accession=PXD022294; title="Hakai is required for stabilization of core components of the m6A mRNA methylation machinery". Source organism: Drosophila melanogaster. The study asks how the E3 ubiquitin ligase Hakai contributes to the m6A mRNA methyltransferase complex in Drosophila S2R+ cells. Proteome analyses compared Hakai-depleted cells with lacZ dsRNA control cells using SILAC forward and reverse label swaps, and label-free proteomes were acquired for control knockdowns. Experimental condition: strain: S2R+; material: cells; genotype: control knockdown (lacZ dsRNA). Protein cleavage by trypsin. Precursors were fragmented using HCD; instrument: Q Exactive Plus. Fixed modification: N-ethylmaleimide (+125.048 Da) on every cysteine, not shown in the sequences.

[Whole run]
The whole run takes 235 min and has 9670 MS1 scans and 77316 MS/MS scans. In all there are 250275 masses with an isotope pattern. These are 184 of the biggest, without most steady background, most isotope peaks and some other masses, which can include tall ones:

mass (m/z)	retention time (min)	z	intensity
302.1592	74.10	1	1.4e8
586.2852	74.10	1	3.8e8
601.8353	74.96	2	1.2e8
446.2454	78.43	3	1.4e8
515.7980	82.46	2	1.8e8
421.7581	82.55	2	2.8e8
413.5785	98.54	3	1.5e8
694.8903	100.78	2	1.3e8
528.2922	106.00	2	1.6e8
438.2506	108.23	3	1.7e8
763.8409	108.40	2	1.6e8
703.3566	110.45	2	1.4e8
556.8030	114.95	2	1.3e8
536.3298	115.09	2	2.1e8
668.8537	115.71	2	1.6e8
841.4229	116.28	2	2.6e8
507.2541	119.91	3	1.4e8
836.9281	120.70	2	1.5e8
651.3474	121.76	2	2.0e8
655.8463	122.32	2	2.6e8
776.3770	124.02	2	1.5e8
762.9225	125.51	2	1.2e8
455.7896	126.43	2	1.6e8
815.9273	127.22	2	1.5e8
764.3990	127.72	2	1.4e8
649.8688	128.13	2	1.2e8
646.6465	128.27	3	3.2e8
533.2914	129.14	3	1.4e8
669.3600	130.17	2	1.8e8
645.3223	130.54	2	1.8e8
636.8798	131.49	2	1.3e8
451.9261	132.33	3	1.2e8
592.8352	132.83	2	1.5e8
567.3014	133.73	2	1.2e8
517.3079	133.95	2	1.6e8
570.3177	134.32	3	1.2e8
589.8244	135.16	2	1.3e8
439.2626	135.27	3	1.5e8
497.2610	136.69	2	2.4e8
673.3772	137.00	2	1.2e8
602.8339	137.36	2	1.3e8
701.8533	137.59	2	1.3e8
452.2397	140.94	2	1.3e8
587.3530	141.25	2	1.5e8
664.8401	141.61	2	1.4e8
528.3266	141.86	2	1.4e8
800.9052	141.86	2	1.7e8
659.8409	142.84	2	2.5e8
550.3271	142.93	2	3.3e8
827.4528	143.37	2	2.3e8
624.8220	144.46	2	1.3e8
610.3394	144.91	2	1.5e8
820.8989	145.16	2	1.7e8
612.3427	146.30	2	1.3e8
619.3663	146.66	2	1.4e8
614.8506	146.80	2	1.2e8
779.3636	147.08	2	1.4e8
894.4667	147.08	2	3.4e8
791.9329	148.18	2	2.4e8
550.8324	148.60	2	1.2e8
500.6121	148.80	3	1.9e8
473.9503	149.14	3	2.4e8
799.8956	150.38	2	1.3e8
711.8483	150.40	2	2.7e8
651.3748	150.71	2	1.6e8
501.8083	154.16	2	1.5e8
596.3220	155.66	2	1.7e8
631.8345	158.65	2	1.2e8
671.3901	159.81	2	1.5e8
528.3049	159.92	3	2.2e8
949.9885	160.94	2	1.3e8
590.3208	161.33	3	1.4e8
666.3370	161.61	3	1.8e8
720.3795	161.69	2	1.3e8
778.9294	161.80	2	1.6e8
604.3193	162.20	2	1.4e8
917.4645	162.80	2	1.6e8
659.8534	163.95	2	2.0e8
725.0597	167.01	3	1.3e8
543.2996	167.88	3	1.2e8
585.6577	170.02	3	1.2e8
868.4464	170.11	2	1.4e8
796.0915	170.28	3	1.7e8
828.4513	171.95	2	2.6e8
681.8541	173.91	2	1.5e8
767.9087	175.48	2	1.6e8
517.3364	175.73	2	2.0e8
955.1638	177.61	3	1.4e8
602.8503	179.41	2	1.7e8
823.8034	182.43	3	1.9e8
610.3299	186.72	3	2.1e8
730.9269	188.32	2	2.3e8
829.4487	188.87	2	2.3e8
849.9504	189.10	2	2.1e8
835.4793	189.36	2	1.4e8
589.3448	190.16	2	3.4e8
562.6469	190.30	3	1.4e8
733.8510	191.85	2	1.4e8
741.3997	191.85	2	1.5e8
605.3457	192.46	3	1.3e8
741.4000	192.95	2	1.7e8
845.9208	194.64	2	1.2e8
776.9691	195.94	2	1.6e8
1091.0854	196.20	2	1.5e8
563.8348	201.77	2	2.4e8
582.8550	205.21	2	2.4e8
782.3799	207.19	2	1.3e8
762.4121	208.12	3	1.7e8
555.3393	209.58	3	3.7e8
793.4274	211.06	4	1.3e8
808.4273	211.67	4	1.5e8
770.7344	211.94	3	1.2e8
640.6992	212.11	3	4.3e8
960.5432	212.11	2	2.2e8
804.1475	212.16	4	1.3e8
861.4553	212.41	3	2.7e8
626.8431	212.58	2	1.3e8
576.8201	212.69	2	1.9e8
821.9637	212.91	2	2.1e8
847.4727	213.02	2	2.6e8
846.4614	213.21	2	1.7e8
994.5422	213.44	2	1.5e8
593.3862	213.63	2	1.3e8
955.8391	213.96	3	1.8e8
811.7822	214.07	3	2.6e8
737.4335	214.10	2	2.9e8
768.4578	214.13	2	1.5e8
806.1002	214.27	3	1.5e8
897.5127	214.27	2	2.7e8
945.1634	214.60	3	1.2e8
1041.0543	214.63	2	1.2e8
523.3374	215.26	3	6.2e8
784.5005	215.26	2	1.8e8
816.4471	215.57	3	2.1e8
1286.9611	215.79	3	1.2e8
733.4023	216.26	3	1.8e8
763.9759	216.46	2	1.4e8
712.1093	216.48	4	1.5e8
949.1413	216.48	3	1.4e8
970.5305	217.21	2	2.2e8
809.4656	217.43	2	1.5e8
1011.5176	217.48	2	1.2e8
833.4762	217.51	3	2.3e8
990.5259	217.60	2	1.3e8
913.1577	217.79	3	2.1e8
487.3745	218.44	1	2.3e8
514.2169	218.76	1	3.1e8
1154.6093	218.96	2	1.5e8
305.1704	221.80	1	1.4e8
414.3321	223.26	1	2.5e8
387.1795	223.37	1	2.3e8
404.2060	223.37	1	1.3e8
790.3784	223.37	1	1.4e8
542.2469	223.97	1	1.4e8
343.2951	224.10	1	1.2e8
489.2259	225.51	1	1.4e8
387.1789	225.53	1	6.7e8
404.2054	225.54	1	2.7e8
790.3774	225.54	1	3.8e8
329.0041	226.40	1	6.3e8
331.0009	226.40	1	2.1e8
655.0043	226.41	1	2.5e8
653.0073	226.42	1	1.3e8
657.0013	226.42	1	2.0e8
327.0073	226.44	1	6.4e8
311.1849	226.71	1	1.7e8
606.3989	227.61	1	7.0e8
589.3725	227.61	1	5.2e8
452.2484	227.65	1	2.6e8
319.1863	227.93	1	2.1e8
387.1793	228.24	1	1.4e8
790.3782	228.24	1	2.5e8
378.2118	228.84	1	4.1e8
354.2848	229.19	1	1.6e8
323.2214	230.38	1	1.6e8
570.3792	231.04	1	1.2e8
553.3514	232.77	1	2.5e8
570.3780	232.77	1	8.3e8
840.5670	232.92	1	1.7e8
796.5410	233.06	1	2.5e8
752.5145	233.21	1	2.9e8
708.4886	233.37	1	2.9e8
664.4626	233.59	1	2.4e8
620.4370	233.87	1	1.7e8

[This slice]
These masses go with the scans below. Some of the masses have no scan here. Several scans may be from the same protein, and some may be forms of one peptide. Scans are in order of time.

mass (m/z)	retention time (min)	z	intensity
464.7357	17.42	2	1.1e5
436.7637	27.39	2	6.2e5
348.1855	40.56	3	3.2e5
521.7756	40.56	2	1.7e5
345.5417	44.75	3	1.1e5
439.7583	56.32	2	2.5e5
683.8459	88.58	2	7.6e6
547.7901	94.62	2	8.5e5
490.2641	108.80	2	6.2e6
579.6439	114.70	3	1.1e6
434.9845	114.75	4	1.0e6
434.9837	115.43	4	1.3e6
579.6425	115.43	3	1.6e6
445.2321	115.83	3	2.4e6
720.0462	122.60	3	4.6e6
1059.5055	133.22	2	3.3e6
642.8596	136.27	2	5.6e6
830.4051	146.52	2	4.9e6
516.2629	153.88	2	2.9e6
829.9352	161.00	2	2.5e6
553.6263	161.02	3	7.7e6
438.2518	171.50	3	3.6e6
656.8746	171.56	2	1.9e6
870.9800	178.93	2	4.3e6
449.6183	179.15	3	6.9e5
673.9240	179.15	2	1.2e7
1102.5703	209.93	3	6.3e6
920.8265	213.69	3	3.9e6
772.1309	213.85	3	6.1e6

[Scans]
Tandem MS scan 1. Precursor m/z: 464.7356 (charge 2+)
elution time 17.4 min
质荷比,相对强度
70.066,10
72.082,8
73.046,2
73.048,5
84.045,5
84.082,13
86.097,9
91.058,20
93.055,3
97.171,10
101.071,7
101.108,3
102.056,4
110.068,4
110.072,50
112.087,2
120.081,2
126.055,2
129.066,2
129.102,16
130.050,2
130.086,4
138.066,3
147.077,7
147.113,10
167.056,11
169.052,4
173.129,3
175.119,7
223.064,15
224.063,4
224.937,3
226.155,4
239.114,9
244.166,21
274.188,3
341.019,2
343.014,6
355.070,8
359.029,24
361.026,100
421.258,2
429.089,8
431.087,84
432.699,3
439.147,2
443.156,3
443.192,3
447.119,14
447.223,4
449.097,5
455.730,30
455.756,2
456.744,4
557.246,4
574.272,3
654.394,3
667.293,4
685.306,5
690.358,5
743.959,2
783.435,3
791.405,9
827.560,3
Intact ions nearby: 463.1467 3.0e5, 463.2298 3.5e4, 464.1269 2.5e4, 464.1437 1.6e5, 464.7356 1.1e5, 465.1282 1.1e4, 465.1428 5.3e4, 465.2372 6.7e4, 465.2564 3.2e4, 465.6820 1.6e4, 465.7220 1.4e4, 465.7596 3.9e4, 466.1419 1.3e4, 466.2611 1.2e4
Candidates:
* HTNGFQPK, confident, 99%
Assigned peaks:
- 70.066: imm. P
- 84.045: imm. Q-NH3
- 84.082: imm. K-NH3
- 101.071: imm. Q
- 101.108: imm. K
- 110.072: imm. H
- 120.081: imm. F
- 129.102: y1-H2O
- 130.086: y1-NH3
- 147.113: y1
- 226.155: y2-H2O
- 239.114: b2
- 244.166: y2
- 455.730: precursor-H2O++
- 557.246: b5
- 667.293: b6-H2O
- 685.306: b6
- 690.358: y6
- 791.405: y7

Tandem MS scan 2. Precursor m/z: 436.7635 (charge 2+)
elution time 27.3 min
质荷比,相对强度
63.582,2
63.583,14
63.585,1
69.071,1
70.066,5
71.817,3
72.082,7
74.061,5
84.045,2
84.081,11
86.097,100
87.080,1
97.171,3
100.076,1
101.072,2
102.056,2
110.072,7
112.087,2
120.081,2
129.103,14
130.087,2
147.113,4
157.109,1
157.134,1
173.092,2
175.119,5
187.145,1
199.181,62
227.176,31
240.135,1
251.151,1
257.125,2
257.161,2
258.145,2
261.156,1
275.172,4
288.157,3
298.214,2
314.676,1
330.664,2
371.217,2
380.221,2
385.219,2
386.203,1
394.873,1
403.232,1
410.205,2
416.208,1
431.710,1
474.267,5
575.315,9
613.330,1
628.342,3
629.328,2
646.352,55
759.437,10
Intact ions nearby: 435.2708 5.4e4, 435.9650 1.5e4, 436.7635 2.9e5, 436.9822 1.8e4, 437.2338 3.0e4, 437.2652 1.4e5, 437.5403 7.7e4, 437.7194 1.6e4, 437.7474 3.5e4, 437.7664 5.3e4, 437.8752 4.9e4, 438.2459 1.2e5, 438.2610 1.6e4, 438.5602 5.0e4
Candidates:
* ILATAQQK, confident, 99%
Assigned peaks:
- 74.061: imm. T
- 84.045: imm. Q-NH3
- 84.081: imm. K-NH3
- 86.097: imm. L/I
- 101.072: imm. Q
- 129.103: y1-H2O
- 130.087: y1-NH3
- 147.113: y1
- 173.092: AT internal
- 199.181: a2
- 227.176: b2
- 257.125: QQ internal
- 257.161: y2-H2O
- 258.145: y2-NH3
- 275.172: y2
- 298.214: b3
- 314.676: y6-H2O++
- 371.217: y7-H2O++
- 380.221: y7++
- 385.219: y3-H2O
- 386.203: y3-NH3
- 403.232: y3
- 474.267: y4
- 575.315: y5
- 628.342: y6-H2O
- 629.328: y6-NH3
- 646.352: y6
- 759.437: y7

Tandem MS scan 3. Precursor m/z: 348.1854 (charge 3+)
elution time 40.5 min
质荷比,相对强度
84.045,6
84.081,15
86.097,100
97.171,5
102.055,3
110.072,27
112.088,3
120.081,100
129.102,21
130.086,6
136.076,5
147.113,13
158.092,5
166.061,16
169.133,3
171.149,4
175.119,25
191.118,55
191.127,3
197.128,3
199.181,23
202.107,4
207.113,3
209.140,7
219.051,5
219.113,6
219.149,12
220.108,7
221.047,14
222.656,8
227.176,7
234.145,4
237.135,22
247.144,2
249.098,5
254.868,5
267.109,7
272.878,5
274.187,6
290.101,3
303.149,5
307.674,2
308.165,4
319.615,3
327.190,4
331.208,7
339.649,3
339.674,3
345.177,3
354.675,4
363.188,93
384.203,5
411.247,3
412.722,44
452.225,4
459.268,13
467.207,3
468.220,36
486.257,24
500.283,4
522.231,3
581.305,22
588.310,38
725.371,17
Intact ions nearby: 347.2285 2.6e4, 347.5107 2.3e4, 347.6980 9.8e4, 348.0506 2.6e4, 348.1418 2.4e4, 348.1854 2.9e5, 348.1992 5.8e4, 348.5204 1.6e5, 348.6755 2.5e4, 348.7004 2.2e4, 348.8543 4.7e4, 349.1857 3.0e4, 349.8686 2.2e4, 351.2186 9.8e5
Candidates:
* AFVHEQGVR, confident, 99%
Assigned peaks:
- 84.045: imm. E-H2O
- 102.055: imm. E
- 110.072: imm. H
- 112.088: imm. R-NH3
- 120.081: imm. F
- 158.092: y1-NH3
- 175.119: y1
- 191.118: a2
- 209.140: VH-CO internal
- 219.113: b2
- 219.149: FV-CO internal
- 237.135: VH internal
- 247.144: FV internal
- 249.098: HE-H2O internal
- 267.109: HE internal
- 274.187: y2
- 331.208: y3
- 354.675: y6-NH3++
- 363.188: y6++
- 384.203: FVH internal
- 412.722: y7++
- 459.268: y4
- 486.257: y8++
- 588.310: y5
- 725.371: y6

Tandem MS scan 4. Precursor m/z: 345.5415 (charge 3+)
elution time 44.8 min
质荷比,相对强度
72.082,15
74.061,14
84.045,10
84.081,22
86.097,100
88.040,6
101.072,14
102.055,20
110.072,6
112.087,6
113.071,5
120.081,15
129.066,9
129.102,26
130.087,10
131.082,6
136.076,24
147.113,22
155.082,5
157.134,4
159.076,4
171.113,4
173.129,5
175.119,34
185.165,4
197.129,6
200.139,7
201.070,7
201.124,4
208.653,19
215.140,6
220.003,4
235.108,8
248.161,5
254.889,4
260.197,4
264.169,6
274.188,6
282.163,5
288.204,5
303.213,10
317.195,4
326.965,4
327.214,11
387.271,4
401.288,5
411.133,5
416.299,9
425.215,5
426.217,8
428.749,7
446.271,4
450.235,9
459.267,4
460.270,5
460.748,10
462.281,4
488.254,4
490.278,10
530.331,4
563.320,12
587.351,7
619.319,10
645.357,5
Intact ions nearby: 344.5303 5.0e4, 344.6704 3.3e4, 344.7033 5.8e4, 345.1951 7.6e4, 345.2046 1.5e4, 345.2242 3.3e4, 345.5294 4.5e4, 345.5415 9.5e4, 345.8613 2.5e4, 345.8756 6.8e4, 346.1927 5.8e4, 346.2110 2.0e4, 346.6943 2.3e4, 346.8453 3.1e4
Candidates:
* RIGYELKR, leaning, 65%
Assigned peaks:
- 84.045: imm. E-H2O
- 84.081: imm. K-NH3
- 86.097: imm. L/I
- 102.055: imm. E
- 112.087: imm. R-NH3
- 136.076: imm. Y
- 175.119: y1
- 200.139: y3-NH3++
- 208.653: y3++
- 264.169: y4-H2O++
- 303.213: y2
- 327.214: b3
- 416.299: y3
- 462.281: a4
- 490.278: b4
- 619.319: b5

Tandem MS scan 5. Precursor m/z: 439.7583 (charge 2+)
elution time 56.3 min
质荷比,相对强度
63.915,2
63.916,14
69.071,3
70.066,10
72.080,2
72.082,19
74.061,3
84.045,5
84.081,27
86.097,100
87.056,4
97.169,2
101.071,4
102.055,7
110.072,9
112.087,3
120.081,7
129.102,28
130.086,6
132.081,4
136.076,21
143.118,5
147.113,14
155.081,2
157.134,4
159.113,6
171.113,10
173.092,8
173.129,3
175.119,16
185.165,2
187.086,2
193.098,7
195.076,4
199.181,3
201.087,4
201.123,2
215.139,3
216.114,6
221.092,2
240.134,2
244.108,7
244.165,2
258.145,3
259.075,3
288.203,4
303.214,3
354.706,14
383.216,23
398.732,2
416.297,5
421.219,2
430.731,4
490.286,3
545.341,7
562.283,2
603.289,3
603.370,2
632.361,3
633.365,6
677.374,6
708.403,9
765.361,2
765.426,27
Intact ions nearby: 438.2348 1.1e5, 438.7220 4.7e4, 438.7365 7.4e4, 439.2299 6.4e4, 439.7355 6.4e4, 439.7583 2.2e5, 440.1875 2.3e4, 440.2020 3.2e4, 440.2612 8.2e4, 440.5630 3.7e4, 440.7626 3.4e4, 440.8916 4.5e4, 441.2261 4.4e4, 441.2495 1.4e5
Candidates:
* IGYELKR, confident, 99%
Assigned peaks:
- 84.045: imm. E-H2O
- 84.081: imm. K-NH3
- 86.097: imm. L/I
- 102.055: imm. E
- 112.087: imm. R-NH3
- 136.076: imm. Y
- 143.118: a2
- 171.113: b2
- 175.119: y1
- 193.098: GY-CO internal
- 221.092: GY internal
- 303.214: y2
- 354.706: y5++
- 383.216: y6++
- 416.297: y3
- 545.341: y4
- 708.403: y5
- 765.426: y6

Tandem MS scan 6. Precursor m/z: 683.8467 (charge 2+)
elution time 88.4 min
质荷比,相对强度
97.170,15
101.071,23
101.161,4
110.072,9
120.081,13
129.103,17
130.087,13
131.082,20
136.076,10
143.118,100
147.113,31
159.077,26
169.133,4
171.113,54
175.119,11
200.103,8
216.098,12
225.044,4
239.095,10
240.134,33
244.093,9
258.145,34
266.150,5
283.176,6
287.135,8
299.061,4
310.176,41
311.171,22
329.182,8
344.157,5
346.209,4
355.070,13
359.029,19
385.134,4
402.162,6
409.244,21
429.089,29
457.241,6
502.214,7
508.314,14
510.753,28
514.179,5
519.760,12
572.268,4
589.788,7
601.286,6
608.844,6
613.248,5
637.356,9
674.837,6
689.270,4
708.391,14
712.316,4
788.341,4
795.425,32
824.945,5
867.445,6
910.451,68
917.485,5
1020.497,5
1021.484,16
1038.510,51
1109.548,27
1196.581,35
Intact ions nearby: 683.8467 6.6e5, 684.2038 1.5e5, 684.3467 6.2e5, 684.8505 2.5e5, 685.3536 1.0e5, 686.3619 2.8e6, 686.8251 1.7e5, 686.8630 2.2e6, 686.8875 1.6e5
Candidates:
* GISAQDSAEVVYK, confident, 99%
Assigned peaks:
- 101.071: imm. Q
- 129.103: y1-H2O
- 130.087: y1-NH3
- 131.082: SA-CO internal
- 136.076: imm. Y
- 143.118: a2
- 147.113: y1
- 159.077: SA internal
- 171.113: b2
- 200.103: AQ internal
- 216.098: QD-CO internal
- 240.134: b3-H2O
- 244.093: QD internal
- 258.145: b3
- 287.135: SAQ internal
- 310.176: y2
- 311.171: b4-H2O
- 329.182: b4
- 402.162: SAQD internal
- 409.244: y3
- 457.241: b5
- 508.314: y4
- 510.753: y9-H2O++
- 519.760: y9++
- 572.268: b6
- 589.788: y11-H2O++
- 637.356: y5
- 674.837: precursor-H2O++
- 708.391: y6
- 795.425: y7
- 910.451: y8
- 1020.497: y9-H2O
- 1021.484: y9-NH3
- 1038.510: y9
- 1109.548: y10
- 1196.581: y11

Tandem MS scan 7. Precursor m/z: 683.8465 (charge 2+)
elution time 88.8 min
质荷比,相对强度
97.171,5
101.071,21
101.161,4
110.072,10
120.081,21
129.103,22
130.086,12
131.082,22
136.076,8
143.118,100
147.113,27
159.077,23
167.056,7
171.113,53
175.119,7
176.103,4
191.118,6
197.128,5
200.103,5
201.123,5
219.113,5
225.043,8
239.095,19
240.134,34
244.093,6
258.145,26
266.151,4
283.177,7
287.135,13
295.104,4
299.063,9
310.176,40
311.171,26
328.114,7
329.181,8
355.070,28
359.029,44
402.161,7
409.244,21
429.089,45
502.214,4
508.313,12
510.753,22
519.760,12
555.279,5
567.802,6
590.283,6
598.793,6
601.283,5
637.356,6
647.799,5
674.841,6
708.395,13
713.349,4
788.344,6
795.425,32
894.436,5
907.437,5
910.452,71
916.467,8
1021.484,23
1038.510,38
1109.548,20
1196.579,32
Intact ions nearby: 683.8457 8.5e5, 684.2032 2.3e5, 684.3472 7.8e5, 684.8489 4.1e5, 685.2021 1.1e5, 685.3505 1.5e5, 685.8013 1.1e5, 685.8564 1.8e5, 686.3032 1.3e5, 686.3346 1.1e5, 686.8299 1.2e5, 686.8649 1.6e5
Same precursor as scan 6 and at about the same time. Shared peaks include scan 6's y5, y6, y7, y8, y9, y9++, y10 and y11.
Candidates:
* GISAQDSAEVVYK, confident, 99%
Assigned peaks:
- 101.071: imm. Q
- 129.103: y1-H2O
- 130.086: y1-NH3
- 131.082: SA-CO internal
- 136.076: imm. Y
- 143.118: a2
- 147.113: y1
- 159.077: SA internal
- 171.113: b2
- 200.103: AQ internal
- 201.123: IS internal
- 240.134: b3-H2O
- 244.093: QD internal
- 258.145: b3
- 287.135: SAQ internal
- 310.176: y2
- 311.171: b4-H2O
- 329.181: b4
- 402.161: SAQD internal
- 409.244: y3
- 508.313: y4
- 510.753: y9-H2O++
- 519.760: y9++
- 555.279: y10++
- 590.283: y11-NH3++
- 598.793: y11++
- 637.356: y5
- 674.841: precursor-H2O++
- 708.395: y6
- 795.425: y7
- 910.452: y8
- 1021.484: y9-NH3
- 1038.510: y9
- 1109.548: y10
- 1196.579: y11

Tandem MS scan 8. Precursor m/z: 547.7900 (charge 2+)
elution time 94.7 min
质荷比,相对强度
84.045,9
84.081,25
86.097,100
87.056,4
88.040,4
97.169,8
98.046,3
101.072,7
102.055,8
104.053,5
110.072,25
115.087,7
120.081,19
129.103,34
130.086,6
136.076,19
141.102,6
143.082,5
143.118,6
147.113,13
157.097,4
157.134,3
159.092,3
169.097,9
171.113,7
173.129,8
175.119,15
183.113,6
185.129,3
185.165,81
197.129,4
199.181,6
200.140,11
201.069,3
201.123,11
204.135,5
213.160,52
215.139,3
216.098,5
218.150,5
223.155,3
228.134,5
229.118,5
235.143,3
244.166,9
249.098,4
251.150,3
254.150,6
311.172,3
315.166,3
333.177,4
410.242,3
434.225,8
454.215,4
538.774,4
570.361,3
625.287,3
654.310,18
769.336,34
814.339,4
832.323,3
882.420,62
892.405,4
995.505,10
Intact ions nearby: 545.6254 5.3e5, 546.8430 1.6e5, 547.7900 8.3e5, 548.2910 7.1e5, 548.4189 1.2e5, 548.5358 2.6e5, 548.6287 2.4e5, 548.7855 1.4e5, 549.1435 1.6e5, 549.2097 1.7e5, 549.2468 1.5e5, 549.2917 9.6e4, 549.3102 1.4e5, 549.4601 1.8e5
Candidates:
* VLLDGYTEGK, confident, 99%
Assigned peaks:
- 84.045: imm. E-H2O
- 84.081: imm. K-NH3
- 86.097: imm. L/I
- 88.040: imm. D
- 102.055: imm. E
- 129.103: y1-H2O
- 130.086: y1-NH3
- 136.076: imm. Y
- 147.113: y1
- 185.165: a2
- 201.123: LD-CO internal
- 204.135: y2
- 213.160: b2
- 229.118: LD internal
- 315.166: y3-H2O
- 333.177: y3
- 434.225: y4
- 654.310: y6
- 769.336: y7
- 882.420: y8
- 995.505: y9

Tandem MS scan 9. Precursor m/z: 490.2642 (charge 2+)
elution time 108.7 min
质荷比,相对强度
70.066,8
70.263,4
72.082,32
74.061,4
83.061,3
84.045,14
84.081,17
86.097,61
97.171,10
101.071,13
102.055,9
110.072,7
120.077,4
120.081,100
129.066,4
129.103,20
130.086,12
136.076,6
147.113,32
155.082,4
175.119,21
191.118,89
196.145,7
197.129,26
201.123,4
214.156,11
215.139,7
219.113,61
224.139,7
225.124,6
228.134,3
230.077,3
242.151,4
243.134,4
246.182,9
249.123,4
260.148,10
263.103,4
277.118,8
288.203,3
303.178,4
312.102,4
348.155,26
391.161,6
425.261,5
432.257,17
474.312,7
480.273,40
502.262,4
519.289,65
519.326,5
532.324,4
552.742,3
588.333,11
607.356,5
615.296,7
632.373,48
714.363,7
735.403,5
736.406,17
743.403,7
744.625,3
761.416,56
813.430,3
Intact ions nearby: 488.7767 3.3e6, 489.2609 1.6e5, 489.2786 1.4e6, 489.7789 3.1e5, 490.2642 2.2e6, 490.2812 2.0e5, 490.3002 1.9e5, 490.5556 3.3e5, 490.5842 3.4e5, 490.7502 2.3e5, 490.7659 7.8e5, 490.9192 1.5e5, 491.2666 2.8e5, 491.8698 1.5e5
Candidates:
* AFEISGSLR, confident, 99%
Assigned peaks:
- 84.045: imm. E-H2O
- 86.097: imm. L/I
- 102.055: imm. E
- 120.081: imm. F
- 175.119: y1
- 191.118: a2
- 201.123: IS internal
- 215.139: EI-CO internal
- 219.113: b2
- 225.124: EI-H2O internal
- 243.134: EI internal
- 249.123: FE-CO internal
- 260.148: y5++
- 277.118: FE internal
- 288.203: y2
- 348.155: b3
- 432.257: y4
- 502.262: y5-NH3
- 519.289: y5
- 632.373: y6
- 743.403: y7-H2O
- 761.416: y7

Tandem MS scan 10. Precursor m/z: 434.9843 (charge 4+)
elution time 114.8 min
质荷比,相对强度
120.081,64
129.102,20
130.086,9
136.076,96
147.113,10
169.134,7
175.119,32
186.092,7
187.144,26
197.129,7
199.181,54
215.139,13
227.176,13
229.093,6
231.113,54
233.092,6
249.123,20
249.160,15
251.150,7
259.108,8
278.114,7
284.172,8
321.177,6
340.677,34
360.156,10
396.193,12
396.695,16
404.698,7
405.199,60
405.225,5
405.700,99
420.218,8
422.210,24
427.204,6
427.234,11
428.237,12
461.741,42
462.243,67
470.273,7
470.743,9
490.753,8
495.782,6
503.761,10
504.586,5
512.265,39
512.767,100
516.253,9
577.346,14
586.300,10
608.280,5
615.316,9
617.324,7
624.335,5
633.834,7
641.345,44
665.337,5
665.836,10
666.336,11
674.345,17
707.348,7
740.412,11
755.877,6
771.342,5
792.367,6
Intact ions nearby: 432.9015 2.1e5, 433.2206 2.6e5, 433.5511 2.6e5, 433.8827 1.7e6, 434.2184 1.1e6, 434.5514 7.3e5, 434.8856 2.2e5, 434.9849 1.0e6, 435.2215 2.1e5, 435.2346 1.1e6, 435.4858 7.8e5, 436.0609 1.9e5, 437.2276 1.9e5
Candidates:
* LLYNNELHVPLM(+15.99)HK, confident, 99%
Assigned peaks:
- 129.102: y1-H2O
- 130.086: y1-NH3
- 136.076: imm. Y
- 147.113: y1
- 199.181: a2
- 227.176: b2
- 284.172: y2
- 321.177: y5++
- 495.782: y8++
- 577.346: y5-CH4SO
- 617.324: y10++
- 641.345: y5
- 665.337: y11-H2O++
- 665.836: y11-NH3++
- 666.336: y11-NH3++ iso1
- 674.345: y11++
- 740.412: y6
- 755.877: y12++

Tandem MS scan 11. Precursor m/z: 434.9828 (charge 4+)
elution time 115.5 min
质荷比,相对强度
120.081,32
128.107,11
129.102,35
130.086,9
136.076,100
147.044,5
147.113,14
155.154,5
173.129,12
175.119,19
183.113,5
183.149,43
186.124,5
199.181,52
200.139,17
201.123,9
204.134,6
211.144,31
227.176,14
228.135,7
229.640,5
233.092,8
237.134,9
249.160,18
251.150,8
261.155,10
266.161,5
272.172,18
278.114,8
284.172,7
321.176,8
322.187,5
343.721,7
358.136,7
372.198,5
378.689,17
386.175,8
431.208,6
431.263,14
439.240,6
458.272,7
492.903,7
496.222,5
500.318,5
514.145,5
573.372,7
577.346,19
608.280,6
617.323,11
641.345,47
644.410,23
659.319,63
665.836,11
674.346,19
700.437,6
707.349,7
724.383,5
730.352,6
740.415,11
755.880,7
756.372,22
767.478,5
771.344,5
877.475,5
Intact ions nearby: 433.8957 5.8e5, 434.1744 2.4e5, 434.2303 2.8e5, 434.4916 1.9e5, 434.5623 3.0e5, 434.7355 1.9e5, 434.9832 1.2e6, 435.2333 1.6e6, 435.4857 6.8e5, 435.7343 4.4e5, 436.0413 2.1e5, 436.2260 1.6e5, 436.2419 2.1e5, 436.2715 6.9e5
The same precursor as scan 10. Recurring here: scan 10's y1, y2, y5, y5++, y6, y10++, y11++ and y12++.
Candidates:
* LLYNNELHVPLM(+15.99)HK, confident, 99%
Assigned peaks:
- 129.102: y1-H2O
- 130.086: y1-NH3
- 136.076: imm. Y
- 147.113: y1
- 199.181: a2
- 227.176: b2
- 266.161: y2-H2O
- 284.172: y2
- 321.176: y5++
- 358.136: NNE internal
- 431.208: y3
- 439.240: y7++
- 577.346: y5-CH4SO
- 617.323: y10++
- 641.345: y5
- 665.836: y11-NH3++
- 674.346: y11++
- 740.415: y6
- 755.880: y12++
- 877.475: y7

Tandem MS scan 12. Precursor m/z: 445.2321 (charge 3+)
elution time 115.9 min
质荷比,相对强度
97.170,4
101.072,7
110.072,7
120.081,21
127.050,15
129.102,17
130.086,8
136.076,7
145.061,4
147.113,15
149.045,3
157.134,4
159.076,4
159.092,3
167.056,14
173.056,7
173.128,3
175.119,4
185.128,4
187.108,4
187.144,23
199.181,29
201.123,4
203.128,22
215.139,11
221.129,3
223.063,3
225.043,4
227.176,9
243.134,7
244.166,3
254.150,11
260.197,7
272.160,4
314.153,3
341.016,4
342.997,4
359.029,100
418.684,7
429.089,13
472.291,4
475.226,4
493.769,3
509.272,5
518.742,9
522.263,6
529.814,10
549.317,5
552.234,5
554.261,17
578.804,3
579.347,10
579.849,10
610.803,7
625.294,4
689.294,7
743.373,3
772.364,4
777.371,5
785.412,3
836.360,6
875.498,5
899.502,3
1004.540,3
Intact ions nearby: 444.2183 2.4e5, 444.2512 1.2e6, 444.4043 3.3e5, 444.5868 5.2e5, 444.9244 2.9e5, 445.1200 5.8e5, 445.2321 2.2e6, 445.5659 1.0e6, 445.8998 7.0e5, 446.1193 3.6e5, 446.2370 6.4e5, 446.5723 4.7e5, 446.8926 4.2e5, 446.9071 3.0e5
Candidates:
* LLASLFHEM(+15.99)EK, confident, 99%
Assigned peaks:
- 110.072: imm. H
- 120.081: imm. F
- 129.102: y1-H2O
- 130.086: y1-NH3
- 147.113: y1
- 199.181: a2
- 227.176: b2
- 254.150: LAS-H2O internal
- 272.160: LAS internal
- 418.684: y6++
- 475.226: y7++
- 518.742: y8++
- 522.263: y9-CH4SO++
- 552.234: y4
- 554.261: y9++
- 578.804: y10-CH4SO++
- 610.803: y10++
- 625.294: y5-CH4SO
- 689.294: y5
- 772.364: y6-CH4SO
- 836.360: y6

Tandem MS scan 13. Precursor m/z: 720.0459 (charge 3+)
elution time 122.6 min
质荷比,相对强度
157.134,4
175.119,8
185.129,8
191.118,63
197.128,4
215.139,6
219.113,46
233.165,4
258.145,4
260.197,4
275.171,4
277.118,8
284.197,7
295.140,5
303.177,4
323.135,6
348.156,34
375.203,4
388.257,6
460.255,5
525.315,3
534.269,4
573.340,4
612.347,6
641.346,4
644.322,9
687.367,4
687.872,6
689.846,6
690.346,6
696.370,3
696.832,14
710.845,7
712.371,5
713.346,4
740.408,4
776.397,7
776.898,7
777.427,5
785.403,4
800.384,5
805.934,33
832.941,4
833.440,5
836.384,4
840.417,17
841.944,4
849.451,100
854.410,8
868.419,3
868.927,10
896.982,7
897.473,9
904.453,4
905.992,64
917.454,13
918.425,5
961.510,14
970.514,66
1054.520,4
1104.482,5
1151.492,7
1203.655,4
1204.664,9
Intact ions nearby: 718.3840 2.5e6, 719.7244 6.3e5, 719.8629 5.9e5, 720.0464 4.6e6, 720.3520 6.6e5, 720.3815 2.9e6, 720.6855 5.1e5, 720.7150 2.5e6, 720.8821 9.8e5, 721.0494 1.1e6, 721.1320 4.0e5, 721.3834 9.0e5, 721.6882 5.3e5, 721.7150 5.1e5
Compared with scan 9, the neutral mass is about 1178.60 Da heavier. The peaks in common include that scan's b2 and b3. Shifted by that mass, divided by the ion's charge: scan 9's y5++ to 849.451 (y15++ here).
Candidates:
* AFEISGSLRNETLQSHLQK, confident, 99%
Assigned peaks:
- 191.118: a2
- 197.128: TL-H2O internal
- 215.139: TL internal
- 219.113: b2
- 258.145: y2-NH3
- 275.171: y2
- 277.118: FE internal
- 348.156: b3
- 388.257: y3
- 525.315: y4
- 612.347: y5
- 644.322: b12-H2O++
- 696.370: y18+++
- 740.408: y6
- 777.427: y13++
- 805.934: y14++
- 849.451: y15++
- 896.982: y16-H2O++
- 897.473: y16-NH3++
- 905.992: y16++
- 961.510: b9
- 970.514: y17++

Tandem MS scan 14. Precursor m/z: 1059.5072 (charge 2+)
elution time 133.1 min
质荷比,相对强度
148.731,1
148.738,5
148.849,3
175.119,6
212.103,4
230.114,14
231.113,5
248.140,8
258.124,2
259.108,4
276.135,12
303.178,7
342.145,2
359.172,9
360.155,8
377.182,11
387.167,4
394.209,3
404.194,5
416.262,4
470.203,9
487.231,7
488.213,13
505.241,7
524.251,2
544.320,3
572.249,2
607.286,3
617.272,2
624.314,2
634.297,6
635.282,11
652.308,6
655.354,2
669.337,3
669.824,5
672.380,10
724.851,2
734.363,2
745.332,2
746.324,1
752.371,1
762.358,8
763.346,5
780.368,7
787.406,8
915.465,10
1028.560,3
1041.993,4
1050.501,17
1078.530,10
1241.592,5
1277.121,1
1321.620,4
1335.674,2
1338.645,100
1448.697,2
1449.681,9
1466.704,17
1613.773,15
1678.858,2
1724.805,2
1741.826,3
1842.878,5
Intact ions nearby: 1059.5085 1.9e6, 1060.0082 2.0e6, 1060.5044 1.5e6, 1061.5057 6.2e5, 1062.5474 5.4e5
Candidates:
* QFTQFQPYYQDQQIQR, confident, 99%
Assigned peaks:
- 175.119: y1
- 212.103: TQ-H2O internal
- 230.114: TQ internal
- 248.140: a2
- 258.124: b2-H2O
- 259.108: b2-NH3
- 276.135: b2
- 303.178: y2
- 359.172: b3-H2O
- 360.155: b3-NH3
- 377.182: b3
- 404.194: QFQ internal
- 416.262: y3
- 487.231: b4-H2O
- 488.213: b4-NH3
- 505.241: b4
- 524.251: FTQF internal
- 544.320: y4
- 624.314: a5
- 634.297: b5-H2O
- 635.282: b5-NH3
- 652.308: b5
- 655.354: y5-NH3
- 669.824: y10++
- 672.380: y5
- 724.851: y11-H2O++
- 752.371: a6
- 762.358: b6-H2O
- 763.346: b6-NH3
- 780.368: b6
- 787.406: y6
- 915.465: y7
- 1050.501: precursor-H2O++
- 1078.530: y8
- 1241.592: y9
- 1321.620: y10-NH3
- 1338.645: y10
- 1448.697: y11-H2O
- 1449.681: y11-NH3
- 1466.704: y11
- 1613.773: y12
- 1724.805: y13-NH3
- 1741.826: y13
- 1842.878: y14

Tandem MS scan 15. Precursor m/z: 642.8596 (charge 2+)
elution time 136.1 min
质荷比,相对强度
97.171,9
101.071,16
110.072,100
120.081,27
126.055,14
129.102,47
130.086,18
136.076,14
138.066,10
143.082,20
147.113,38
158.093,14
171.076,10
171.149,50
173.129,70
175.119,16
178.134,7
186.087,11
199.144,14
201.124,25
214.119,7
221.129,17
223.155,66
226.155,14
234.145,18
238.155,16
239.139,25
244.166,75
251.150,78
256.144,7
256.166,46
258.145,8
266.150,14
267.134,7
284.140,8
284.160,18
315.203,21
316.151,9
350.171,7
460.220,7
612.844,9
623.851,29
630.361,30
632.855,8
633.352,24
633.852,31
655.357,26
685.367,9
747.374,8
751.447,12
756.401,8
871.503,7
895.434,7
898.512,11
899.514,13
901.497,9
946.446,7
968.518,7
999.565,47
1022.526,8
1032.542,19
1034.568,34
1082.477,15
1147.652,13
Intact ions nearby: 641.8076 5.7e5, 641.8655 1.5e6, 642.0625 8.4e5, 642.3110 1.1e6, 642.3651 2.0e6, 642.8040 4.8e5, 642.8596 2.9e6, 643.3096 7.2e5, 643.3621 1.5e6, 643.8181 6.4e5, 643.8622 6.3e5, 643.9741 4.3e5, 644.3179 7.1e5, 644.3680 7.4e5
Candidates:
* HLYLQPWLSK, confident, 99%
Assigned peaks:
- 101.071: imm. Q
- 110.072: imm. H
- 129.102: y1-H2O
- 130.086: y1-NH3
- 136.076: imm. Y
- 147.113: y1
- 223.155: a2
- 234.145: y2
- 251.150: b2
- 630.361: y5
- 633.852: precursor-H2O++
- 655.357: b5
- 871.503: y7
- 1034.568: y8
- 1147.652: y9

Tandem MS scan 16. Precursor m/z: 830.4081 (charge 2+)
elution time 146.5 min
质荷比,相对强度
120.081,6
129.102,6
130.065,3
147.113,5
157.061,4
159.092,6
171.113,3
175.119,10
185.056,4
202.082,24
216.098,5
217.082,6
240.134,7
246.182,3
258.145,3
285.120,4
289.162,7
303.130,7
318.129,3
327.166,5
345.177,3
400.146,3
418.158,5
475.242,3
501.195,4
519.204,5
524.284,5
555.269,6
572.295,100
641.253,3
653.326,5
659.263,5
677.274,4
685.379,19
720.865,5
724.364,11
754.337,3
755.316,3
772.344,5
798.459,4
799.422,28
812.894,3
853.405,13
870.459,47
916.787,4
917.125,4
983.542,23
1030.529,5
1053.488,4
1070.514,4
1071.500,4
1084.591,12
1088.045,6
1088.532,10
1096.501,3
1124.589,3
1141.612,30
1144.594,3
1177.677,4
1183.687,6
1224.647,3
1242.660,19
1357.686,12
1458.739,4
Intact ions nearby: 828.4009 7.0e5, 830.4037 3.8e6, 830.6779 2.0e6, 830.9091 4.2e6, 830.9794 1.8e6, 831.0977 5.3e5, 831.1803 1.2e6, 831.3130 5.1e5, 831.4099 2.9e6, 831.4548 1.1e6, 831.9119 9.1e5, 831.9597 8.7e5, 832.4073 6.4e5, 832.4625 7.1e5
Candidates:
* SNTDTGTLANLPWNR, confident, 99%
Assigned peaks:
- 159.092: imm. W
- 175.119: y1
- 185.056: b2-NH3
- 202.082: b2
- 216.098: NT internal
- 217.082: TD internal
- 285.120: b3-H2O
- 289.162: y2
- 303.130: b3
- 318.129: TDT internal
- 400.146: b4-H2O
- 418.158: b4
- 475.242: y3
- 501.195: b5-H2O
- 519.204: b5
- 555.269: y4-NH3
- 572.295: y4
- 659.263: b7-H2O
- 677.274: b7
- 685.379: y5
- 720.865: y13-H2O++
- 772.344: b8-H2O
- 799.422: y6
- 870.459: y7
- 983.542: y8
- 1070.514: b11-H2O
- 1071.500: b11-NH3
- 1084.591: y9
- 1088.532: b11
- 1124.589: y10-NH3
- 1141.612: y10
- 1224.647: y11-H2O
- 1242.660: y11
- 1357.686: y12
- 1458.739: y13

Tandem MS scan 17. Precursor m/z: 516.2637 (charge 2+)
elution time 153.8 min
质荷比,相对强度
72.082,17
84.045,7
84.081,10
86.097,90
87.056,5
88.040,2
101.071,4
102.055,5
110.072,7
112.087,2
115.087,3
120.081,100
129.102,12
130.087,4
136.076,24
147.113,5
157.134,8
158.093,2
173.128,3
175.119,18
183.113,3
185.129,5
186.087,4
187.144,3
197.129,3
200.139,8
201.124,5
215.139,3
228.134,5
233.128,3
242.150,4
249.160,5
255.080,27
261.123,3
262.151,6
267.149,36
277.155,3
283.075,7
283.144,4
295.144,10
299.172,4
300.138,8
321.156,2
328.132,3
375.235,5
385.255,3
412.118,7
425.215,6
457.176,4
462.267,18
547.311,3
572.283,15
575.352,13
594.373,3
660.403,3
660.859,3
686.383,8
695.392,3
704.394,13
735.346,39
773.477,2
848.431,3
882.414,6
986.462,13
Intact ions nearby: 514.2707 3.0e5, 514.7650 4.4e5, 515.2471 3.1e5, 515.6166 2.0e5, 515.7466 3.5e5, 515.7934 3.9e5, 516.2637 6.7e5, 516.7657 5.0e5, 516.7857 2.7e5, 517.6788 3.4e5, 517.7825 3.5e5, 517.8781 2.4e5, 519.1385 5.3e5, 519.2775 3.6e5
Candidates:
* CVELSLSR, confident, 99%
Assigned peaks:
- 72.082: imm. V
- 84.045: imm. E-H2O
- 86.097: imm. L/I
- 102.055: imm. E
- 112.087: imm. R-NH3
- 158.093: y1-NH3
- 175.119: y1
- 262.151: y2
- 300.138: a2
- 328.132: b2
- 375.235: y3
- 457.176: b3
- 462.267: y4
- 575.352: y5
- 686.383: y6-H2O
- 704.394: y6
Likely interfering peptide: FFYFSYR, charge 2, m/z 515.24; its peaks: b2 295.144, y3 425.215, y4 572.283, y5 735.346, y6 882.414

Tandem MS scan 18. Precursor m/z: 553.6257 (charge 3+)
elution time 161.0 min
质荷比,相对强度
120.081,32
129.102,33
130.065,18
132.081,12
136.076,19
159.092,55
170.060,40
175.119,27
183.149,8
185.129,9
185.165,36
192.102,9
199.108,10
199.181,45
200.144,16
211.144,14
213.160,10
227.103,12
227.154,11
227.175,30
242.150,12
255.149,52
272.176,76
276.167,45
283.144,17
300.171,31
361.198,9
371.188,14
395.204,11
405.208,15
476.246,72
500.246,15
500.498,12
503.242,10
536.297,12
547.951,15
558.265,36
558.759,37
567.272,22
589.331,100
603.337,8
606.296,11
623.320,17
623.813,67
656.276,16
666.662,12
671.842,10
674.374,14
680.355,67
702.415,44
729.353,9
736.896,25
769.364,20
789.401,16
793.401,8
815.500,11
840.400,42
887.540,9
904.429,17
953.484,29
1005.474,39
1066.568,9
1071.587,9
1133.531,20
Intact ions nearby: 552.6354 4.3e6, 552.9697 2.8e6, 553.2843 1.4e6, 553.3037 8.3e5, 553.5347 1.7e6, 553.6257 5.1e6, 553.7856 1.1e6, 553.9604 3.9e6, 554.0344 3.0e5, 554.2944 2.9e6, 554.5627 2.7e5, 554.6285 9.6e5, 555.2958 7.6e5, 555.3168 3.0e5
Candidates:
* WLLLQTDDANKWR, confident, 99%
Assigned peaks:
- 159.092: imm. W
- 175.119: y1
- 272.176: a2
- 300.171: b2
- 361.198: y2
- 395.204: y6++
- 503.242: y8++
- 547.951: precursor-NH3+++
- 558.265: y9-H2O++
- 558.759: y9-NH3++
- 567.272: y9++
- 603.337: y4
- 623.813: y10++
- 671.842: y11-NH3++
- 674.374: y5
- 680.355: y11++
- 736.896: y12++
- 789.401: y6
- 904.429: y7
- 1005.474: y8
- 1133.531: y9
Likely interfering peptide: FAHENGIALIIAETR, charge 3, m/z 552.30; its peaks: y2 276.167, y3 405.208, y4 476.246, y5 589.331, b6 656.276, y6 702.415, b7 769.364, y7 815.500, b8 840.400, b9 953.484, b10 1066.568

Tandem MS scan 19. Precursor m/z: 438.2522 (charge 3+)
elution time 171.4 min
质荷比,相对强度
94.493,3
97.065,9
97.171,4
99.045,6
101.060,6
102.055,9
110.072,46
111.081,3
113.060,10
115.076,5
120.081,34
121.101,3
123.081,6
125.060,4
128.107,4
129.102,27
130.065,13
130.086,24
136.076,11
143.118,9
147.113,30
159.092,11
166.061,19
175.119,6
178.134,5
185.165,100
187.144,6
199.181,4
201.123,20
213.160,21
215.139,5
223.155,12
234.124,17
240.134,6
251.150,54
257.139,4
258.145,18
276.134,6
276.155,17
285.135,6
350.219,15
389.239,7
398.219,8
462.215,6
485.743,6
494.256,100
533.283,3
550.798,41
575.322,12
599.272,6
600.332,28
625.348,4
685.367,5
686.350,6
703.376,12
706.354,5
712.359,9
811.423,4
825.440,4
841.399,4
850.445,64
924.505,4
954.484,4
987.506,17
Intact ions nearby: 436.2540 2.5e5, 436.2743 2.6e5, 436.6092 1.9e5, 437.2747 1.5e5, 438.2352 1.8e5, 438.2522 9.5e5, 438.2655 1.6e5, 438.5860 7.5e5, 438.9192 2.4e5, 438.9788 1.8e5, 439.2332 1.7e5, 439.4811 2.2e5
Candidates:
* LVLHFQWLEK, confident, 99%
Assigned peaks:
- 102.055: imm. E
- 110.072: imm. H
- 120.081: imm. F
- 129.102: y1-H2O
- 130.086: y1-NH3
- 147.113: y1
- 159.092: imm. W
- 185.165: a2
- 213.160: b2
- 223.155: LH-CO internal
- 251.150: LH internal
- 257.139: HF-CO internal
- 258.145: y2-H2O
- 276.134: FQ internal
- 276.155: y2
- 285.135: HF internal
- 350.219: VLH internal
- 389.239: y3
- 398.219: LHF internal
- 462.215: FQW internal
- 485.743: y7-NH3++
- 494.256: y7++
- 550.798: y8++
- 575.322: y4
- 599.272: HFQW internal
- 600.332: y9++
- 685.367: y5-H2O
- 686.350: y5-NH3
- 703.376: y5
- 850.445: y6
- 924.505: b7
- 987.506: y7

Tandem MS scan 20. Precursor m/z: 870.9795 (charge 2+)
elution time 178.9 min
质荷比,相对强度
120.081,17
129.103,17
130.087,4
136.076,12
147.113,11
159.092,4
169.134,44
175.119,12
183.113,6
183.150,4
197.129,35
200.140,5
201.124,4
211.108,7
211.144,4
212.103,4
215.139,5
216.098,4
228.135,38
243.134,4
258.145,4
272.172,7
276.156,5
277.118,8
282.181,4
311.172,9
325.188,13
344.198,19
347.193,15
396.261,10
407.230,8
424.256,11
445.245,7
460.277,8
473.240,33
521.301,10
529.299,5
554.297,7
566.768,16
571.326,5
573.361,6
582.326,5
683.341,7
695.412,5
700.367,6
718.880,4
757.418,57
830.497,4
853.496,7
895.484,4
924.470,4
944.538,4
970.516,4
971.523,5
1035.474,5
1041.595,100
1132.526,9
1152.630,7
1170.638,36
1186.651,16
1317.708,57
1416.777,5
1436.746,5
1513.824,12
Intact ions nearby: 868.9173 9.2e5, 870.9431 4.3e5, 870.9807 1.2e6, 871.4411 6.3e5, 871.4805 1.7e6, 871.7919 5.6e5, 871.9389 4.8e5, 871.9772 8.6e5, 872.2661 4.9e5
Candidates:
* LNPVFEPNGSLLIAEK, confident, 99%
Assigned peaks:
- 120.081: imm. F
- 129.103: y1-H2O
- 130.087: y1-NH3
- 147.113: y1
- 169.134: PV-CO internal
- 183.113: SL-H2O internal
- 197.129: PV internal
- 200.140: a2
- 201.124: SL internal
- 211.108: b2-NH3
- 212.103: NP internal
- 228.135: b2
- 258.145: y2-H2O
- 276.156: y2
- 277.118: FE internal
- 311.172: NPV internal
- 325.188: b3
- 344.198: PVF internal
- 347.193: y3
- 396.261: a4
- 407.230: b4-NH3
- 424.256: b4
- 460.277: y4
- 473.240: PVFE internal
- 521.301: y10++
- 554.297: b5-NH3
- 571.326: b5
- 573.361: y5
- 582.326: PNGSLL internal
- 683.341: b6-NH3
- 700.367: b6
- 757.418: y14++
- 830.497: y8
- 944.538: y9
- 1041.595: y10
- 1152.630: y11-H2O
- 1170.638: y11
- 1317.708: y12
- 1416.777: y13
- 1513.824: y14

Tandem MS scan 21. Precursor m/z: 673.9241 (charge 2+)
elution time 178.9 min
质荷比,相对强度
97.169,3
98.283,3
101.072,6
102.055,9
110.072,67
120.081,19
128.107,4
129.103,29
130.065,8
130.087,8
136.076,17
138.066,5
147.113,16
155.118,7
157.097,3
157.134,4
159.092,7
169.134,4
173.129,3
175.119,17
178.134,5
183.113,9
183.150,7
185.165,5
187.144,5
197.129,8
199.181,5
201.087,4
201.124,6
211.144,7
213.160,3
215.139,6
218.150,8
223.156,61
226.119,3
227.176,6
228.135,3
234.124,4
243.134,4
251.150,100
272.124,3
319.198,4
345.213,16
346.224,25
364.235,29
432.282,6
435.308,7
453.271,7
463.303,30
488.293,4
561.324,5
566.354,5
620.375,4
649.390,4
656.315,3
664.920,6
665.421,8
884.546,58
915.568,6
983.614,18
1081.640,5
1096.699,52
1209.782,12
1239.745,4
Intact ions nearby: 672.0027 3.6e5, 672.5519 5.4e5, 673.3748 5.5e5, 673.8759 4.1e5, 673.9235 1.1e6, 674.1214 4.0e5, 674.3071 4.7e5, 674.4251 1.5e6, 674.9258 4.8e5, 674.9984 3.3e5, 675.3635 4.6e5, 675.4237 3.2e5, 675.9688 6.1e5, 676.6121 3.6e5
Candidates:
* HLLVPLIELTAK, confident, 99%
Assigned peaks:
- 102.055: imm. E
- 110.072: imm. H
- 129.103: y1-H2O
- 130.087: y1-NH3
- 147.113: y1
- 169.134: VP-CO internal
- 183.150: PL-CO internal
- 185.165: LV-CO internal
- 187.144: LT-CO internal
- 197.129: VP internal
- 199.181: LL-CO internal
- 201.124: y2-NH3
- 211.144: PL internal
- 213.160: LV internal
- 215.139: LT internal
- 218.150: y2
- 223.156: a2
- 227.176: LL internal
- 243.134: IE internal
- 251.150: b2
- 319.198: y3
- 346.224: b3-H2O
- 364.235: b3
- 432.282: y4
- 435.308: a4
- 453.271: PLIE internal
- 463.303: b4
- 561.324: y5
- 566.354: PLIEL internal
- 664.920: precursor-H2O++
- 665.421: precursor-H2O++ iso1
- 884.546: y8
- 915.568: b8
- 983.614: y9
- 1096.699: y10
- 1209.782: y11

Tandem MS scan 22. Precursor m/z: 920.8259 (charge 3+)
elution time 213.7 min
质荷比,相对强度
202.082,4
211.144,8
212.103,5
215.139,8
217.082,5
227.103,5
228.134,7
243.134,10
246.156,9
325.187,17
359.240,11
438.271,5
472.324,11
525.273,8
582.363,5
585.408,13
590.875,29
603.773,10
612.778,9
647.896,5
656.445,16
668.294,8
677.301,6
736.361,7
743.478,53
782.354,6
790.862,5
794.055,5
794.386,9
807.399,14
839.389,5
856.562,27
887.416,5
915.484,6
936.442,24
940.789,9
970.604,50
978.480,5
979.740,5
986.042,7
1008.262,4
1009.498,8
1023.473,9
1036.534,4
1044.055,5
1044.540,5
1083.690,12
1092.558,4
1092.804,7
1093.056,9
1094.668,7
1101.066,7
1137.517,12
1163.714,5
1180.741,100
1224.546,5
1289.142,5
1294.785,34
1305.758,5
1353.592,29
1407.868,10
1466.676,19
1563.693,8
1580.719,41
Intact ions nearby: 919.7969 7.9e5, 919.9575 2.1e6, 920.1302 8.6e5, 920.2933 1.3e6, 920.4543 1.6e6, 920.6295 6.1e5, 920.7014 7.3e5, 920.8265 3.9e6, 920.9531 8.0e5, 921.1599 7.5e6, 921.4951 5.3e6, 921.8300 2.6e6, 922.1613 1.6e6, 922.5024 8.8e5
Candidates:
* LRDYSTAESNSELNPLNLSALLLAR, confident, 99%
Assigned peaks:
- 202.082: SN internal
- 211.144: PL internal
- 212.103: NP internal
- 215.139: EL-CO internal
- 217.082: ES internal
- 228.134: LN internal
- 243.134: EL internal
- 246.156: y2
- 325.187: LNP internal
- 359.240: y3
- 438.271: LNPL internal
- 472.324: y4
- 582.363: y11-NH3++
- 585.408: y5
- 590.875: y11++
- 603.773: b11-H2O++
- 612.778: b11++
- 647.896: y12++
- 656.445: y6
- 668.294: b12-H2O++
- 677.301: b12++
- 736.361: b6
- 743.478: y7
- 782.354: b14-NH3++
- 790.862: b14++
- 807.399: b7
- 839.389: b15++
- 856.562: y8
- 887.416: b16-NH3++
- 936.442: b8
- 970.604: y9
- 1009.498: b18++
- 1023.473: b9
- 1083.690: y10
- 1137.517: b10
- 1163.714: y11-NH3
- 1180.741: y11
- 1224.546: b11
- 1294.785: y12
- 1353.592: b12
- 1407.868: y13
- 1466.676: b13
- 1563.693: b14-NH3
- 1580.719: b14

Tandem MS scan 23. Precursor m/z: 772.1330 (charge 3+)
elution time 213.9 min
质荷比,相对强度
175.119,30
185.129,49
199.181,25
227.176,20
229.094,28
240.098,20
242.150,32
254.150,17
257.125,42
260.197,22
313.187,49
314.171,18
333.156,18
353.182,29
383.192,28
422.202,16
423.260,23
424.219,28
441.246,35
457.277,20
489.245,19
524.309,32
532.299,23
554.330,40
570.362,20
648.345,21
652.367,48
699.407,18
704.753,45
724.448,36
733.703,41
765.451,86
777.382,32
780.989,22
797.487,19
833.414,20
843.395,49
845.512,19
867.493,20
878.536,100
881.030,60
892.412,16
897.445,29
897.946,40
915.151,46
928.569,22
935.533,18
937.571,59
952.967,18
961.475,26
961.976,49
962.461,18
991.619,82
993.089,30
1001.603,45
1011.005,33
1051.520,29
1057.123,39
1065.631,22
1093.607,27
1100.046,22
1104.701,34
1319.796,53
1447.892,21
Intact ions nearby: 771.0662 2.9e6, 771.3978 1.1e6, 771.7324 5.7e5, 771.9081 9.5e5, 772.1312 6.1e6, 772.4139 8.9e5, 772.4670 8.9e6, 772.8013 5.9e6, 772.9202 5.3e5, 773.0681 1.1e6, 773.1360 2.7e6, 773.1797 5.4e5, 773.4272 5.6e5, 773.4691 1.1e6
Candidates:
* ALQQLAEIKSQLLLLQTYIK, confident, 99%
Assigned peaks:
- 185.129: b2
- 199.181: LL-CO internal
- 227.176: LL internal
- 242.150: LQ internal
- 257.125: QQ internal
- 260.197: y2
- 313.187: b3
- 314.171: LAE internal
- 423.260: y3
- 424.219: b4-NH3
- 441.246: b4
- 457.277: IKSQ internal
- 524.309: y4
- 554.330: b5
- 652.367: y5
- 724.448: y12++
- 765.451: y6
- 780.989: y13++
- 845.512: y14++
- 867.493: b8
- 878.536: y7
- 881.030: y15++
- 928.569: y16-H2O++
- 937.571: y16++
- 991.619: y8
- 993.089: y17-NH3++
- 1001.603: y17++
- 1057.123: y18-NH3++
- 1065.631: y18++
- 1104.701: y9
- 1319.796: y11
- 1447.892: y12

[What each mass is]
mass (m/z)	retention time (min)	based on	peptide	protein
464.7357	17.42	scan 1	HTNGFQPK	Midasin (A8DYB0)
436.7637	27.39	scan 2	ILATAQQK	Midasin (A8DYB0)
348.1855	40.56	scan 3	AFVHEQGVR	Midasin (A8DYB0)
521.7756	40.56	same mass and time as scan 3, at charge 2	AFVHEQGVR	Midasin (A8DYB0)
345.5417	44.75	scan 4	RIGYELKR (uncertain)	Midasin (A8DYB0), if the peptide is right
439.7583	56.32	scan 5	IGYELKR	Midasin (A8DYB0)
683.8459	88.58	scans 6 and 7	GISAQDSAEVVYK	Midasin (A8DYB0)
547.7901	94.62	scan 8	VLLDGYTEGK	Midasin (A8DYB0)
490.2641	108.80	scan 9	AFEISGSLR	Midasin (A8DYB0)
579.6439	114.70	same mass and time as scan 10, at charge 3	LLYNNELHVPLM(+15.99)HK	Midasin (A8DYB0)
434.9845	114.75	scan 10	LLYNNELHVPLM(+15.99)HK	Midasin (A8DYB0)
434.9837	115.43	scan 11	LLYNNELHVPLM(+15.99)HK	Midasin (A8DYB0)
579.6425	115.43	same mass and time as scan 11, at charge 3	LLYNNELHVPLM(+15.99)HK	Midasin (A8DYB0)
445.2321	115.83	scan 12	LLASLFHEM(+15.99)EK	Midasin (A8DYB0)
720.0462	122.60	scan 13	AFEISGSLRNETLQSHLQK	Midasin (A8DYB0)
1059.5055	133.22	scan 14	QFTQFQPYYQDQQIQR	Midasin (A8DYB0)
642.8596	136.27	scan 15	HLYLQPWLSK	Midasin (A8DYB0)
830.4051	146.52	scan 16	SNTDTGTLANLPWNR	Midasin (A8DYB0)
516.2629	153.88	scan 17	CVELSLSR	Midasin (A8DYB0)
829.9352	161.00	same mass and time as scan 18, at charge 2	WLLLQTDDANKWR	Midasin (A8DYB0)
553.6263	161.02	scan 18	WLLLQTDDANKWR	Midasin (A8DYB0)
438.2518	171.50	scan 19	LVLHFQWLEK	Midasin (A8DYB0)
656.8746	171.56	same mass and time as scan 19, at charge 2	LVLHFQWLEK	Midasin (A8DYB0)
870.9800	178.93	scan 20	LNPVFEPNGSLLIAEK	Midasin (A8DYB0)
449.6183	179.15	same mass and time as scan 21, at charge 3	HLLVPLIELTAK	Midasin (A8DYB0)
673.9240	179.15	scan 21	HLLVPLIELTAK	Midasin (A8DYB0)
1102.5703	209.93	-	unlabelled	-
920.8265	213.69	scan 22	LRDYSTAESNSELNPLNLSALLLAR	Midasin (A8DYB0)
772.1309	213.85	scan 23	ALQQLAEIKSQLLLLQTYIK	Midasin (A8DYB0)

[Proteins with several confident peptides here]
- Scans 1, 2, 3, 5, 6, 7, 8, 9, 10, 11, 12, 13, 14, 15, 16, 17, 18, 19, 20, 21, 22 and 23: 20 peptides of Midasin (Dmel\CG13185, A8DYB0). These scans cover residues 2308-2327, 2371-2399, 2424-2431, 2441-2449, 2491-2497, 2574-2583, 2588-2598, 2630-2639, 2658-2672, 2678-2702, 2783-2826, 2863-2878, 2907-2919 and 2925-2951 of its 5526 residues. Scan 4 may belong here too.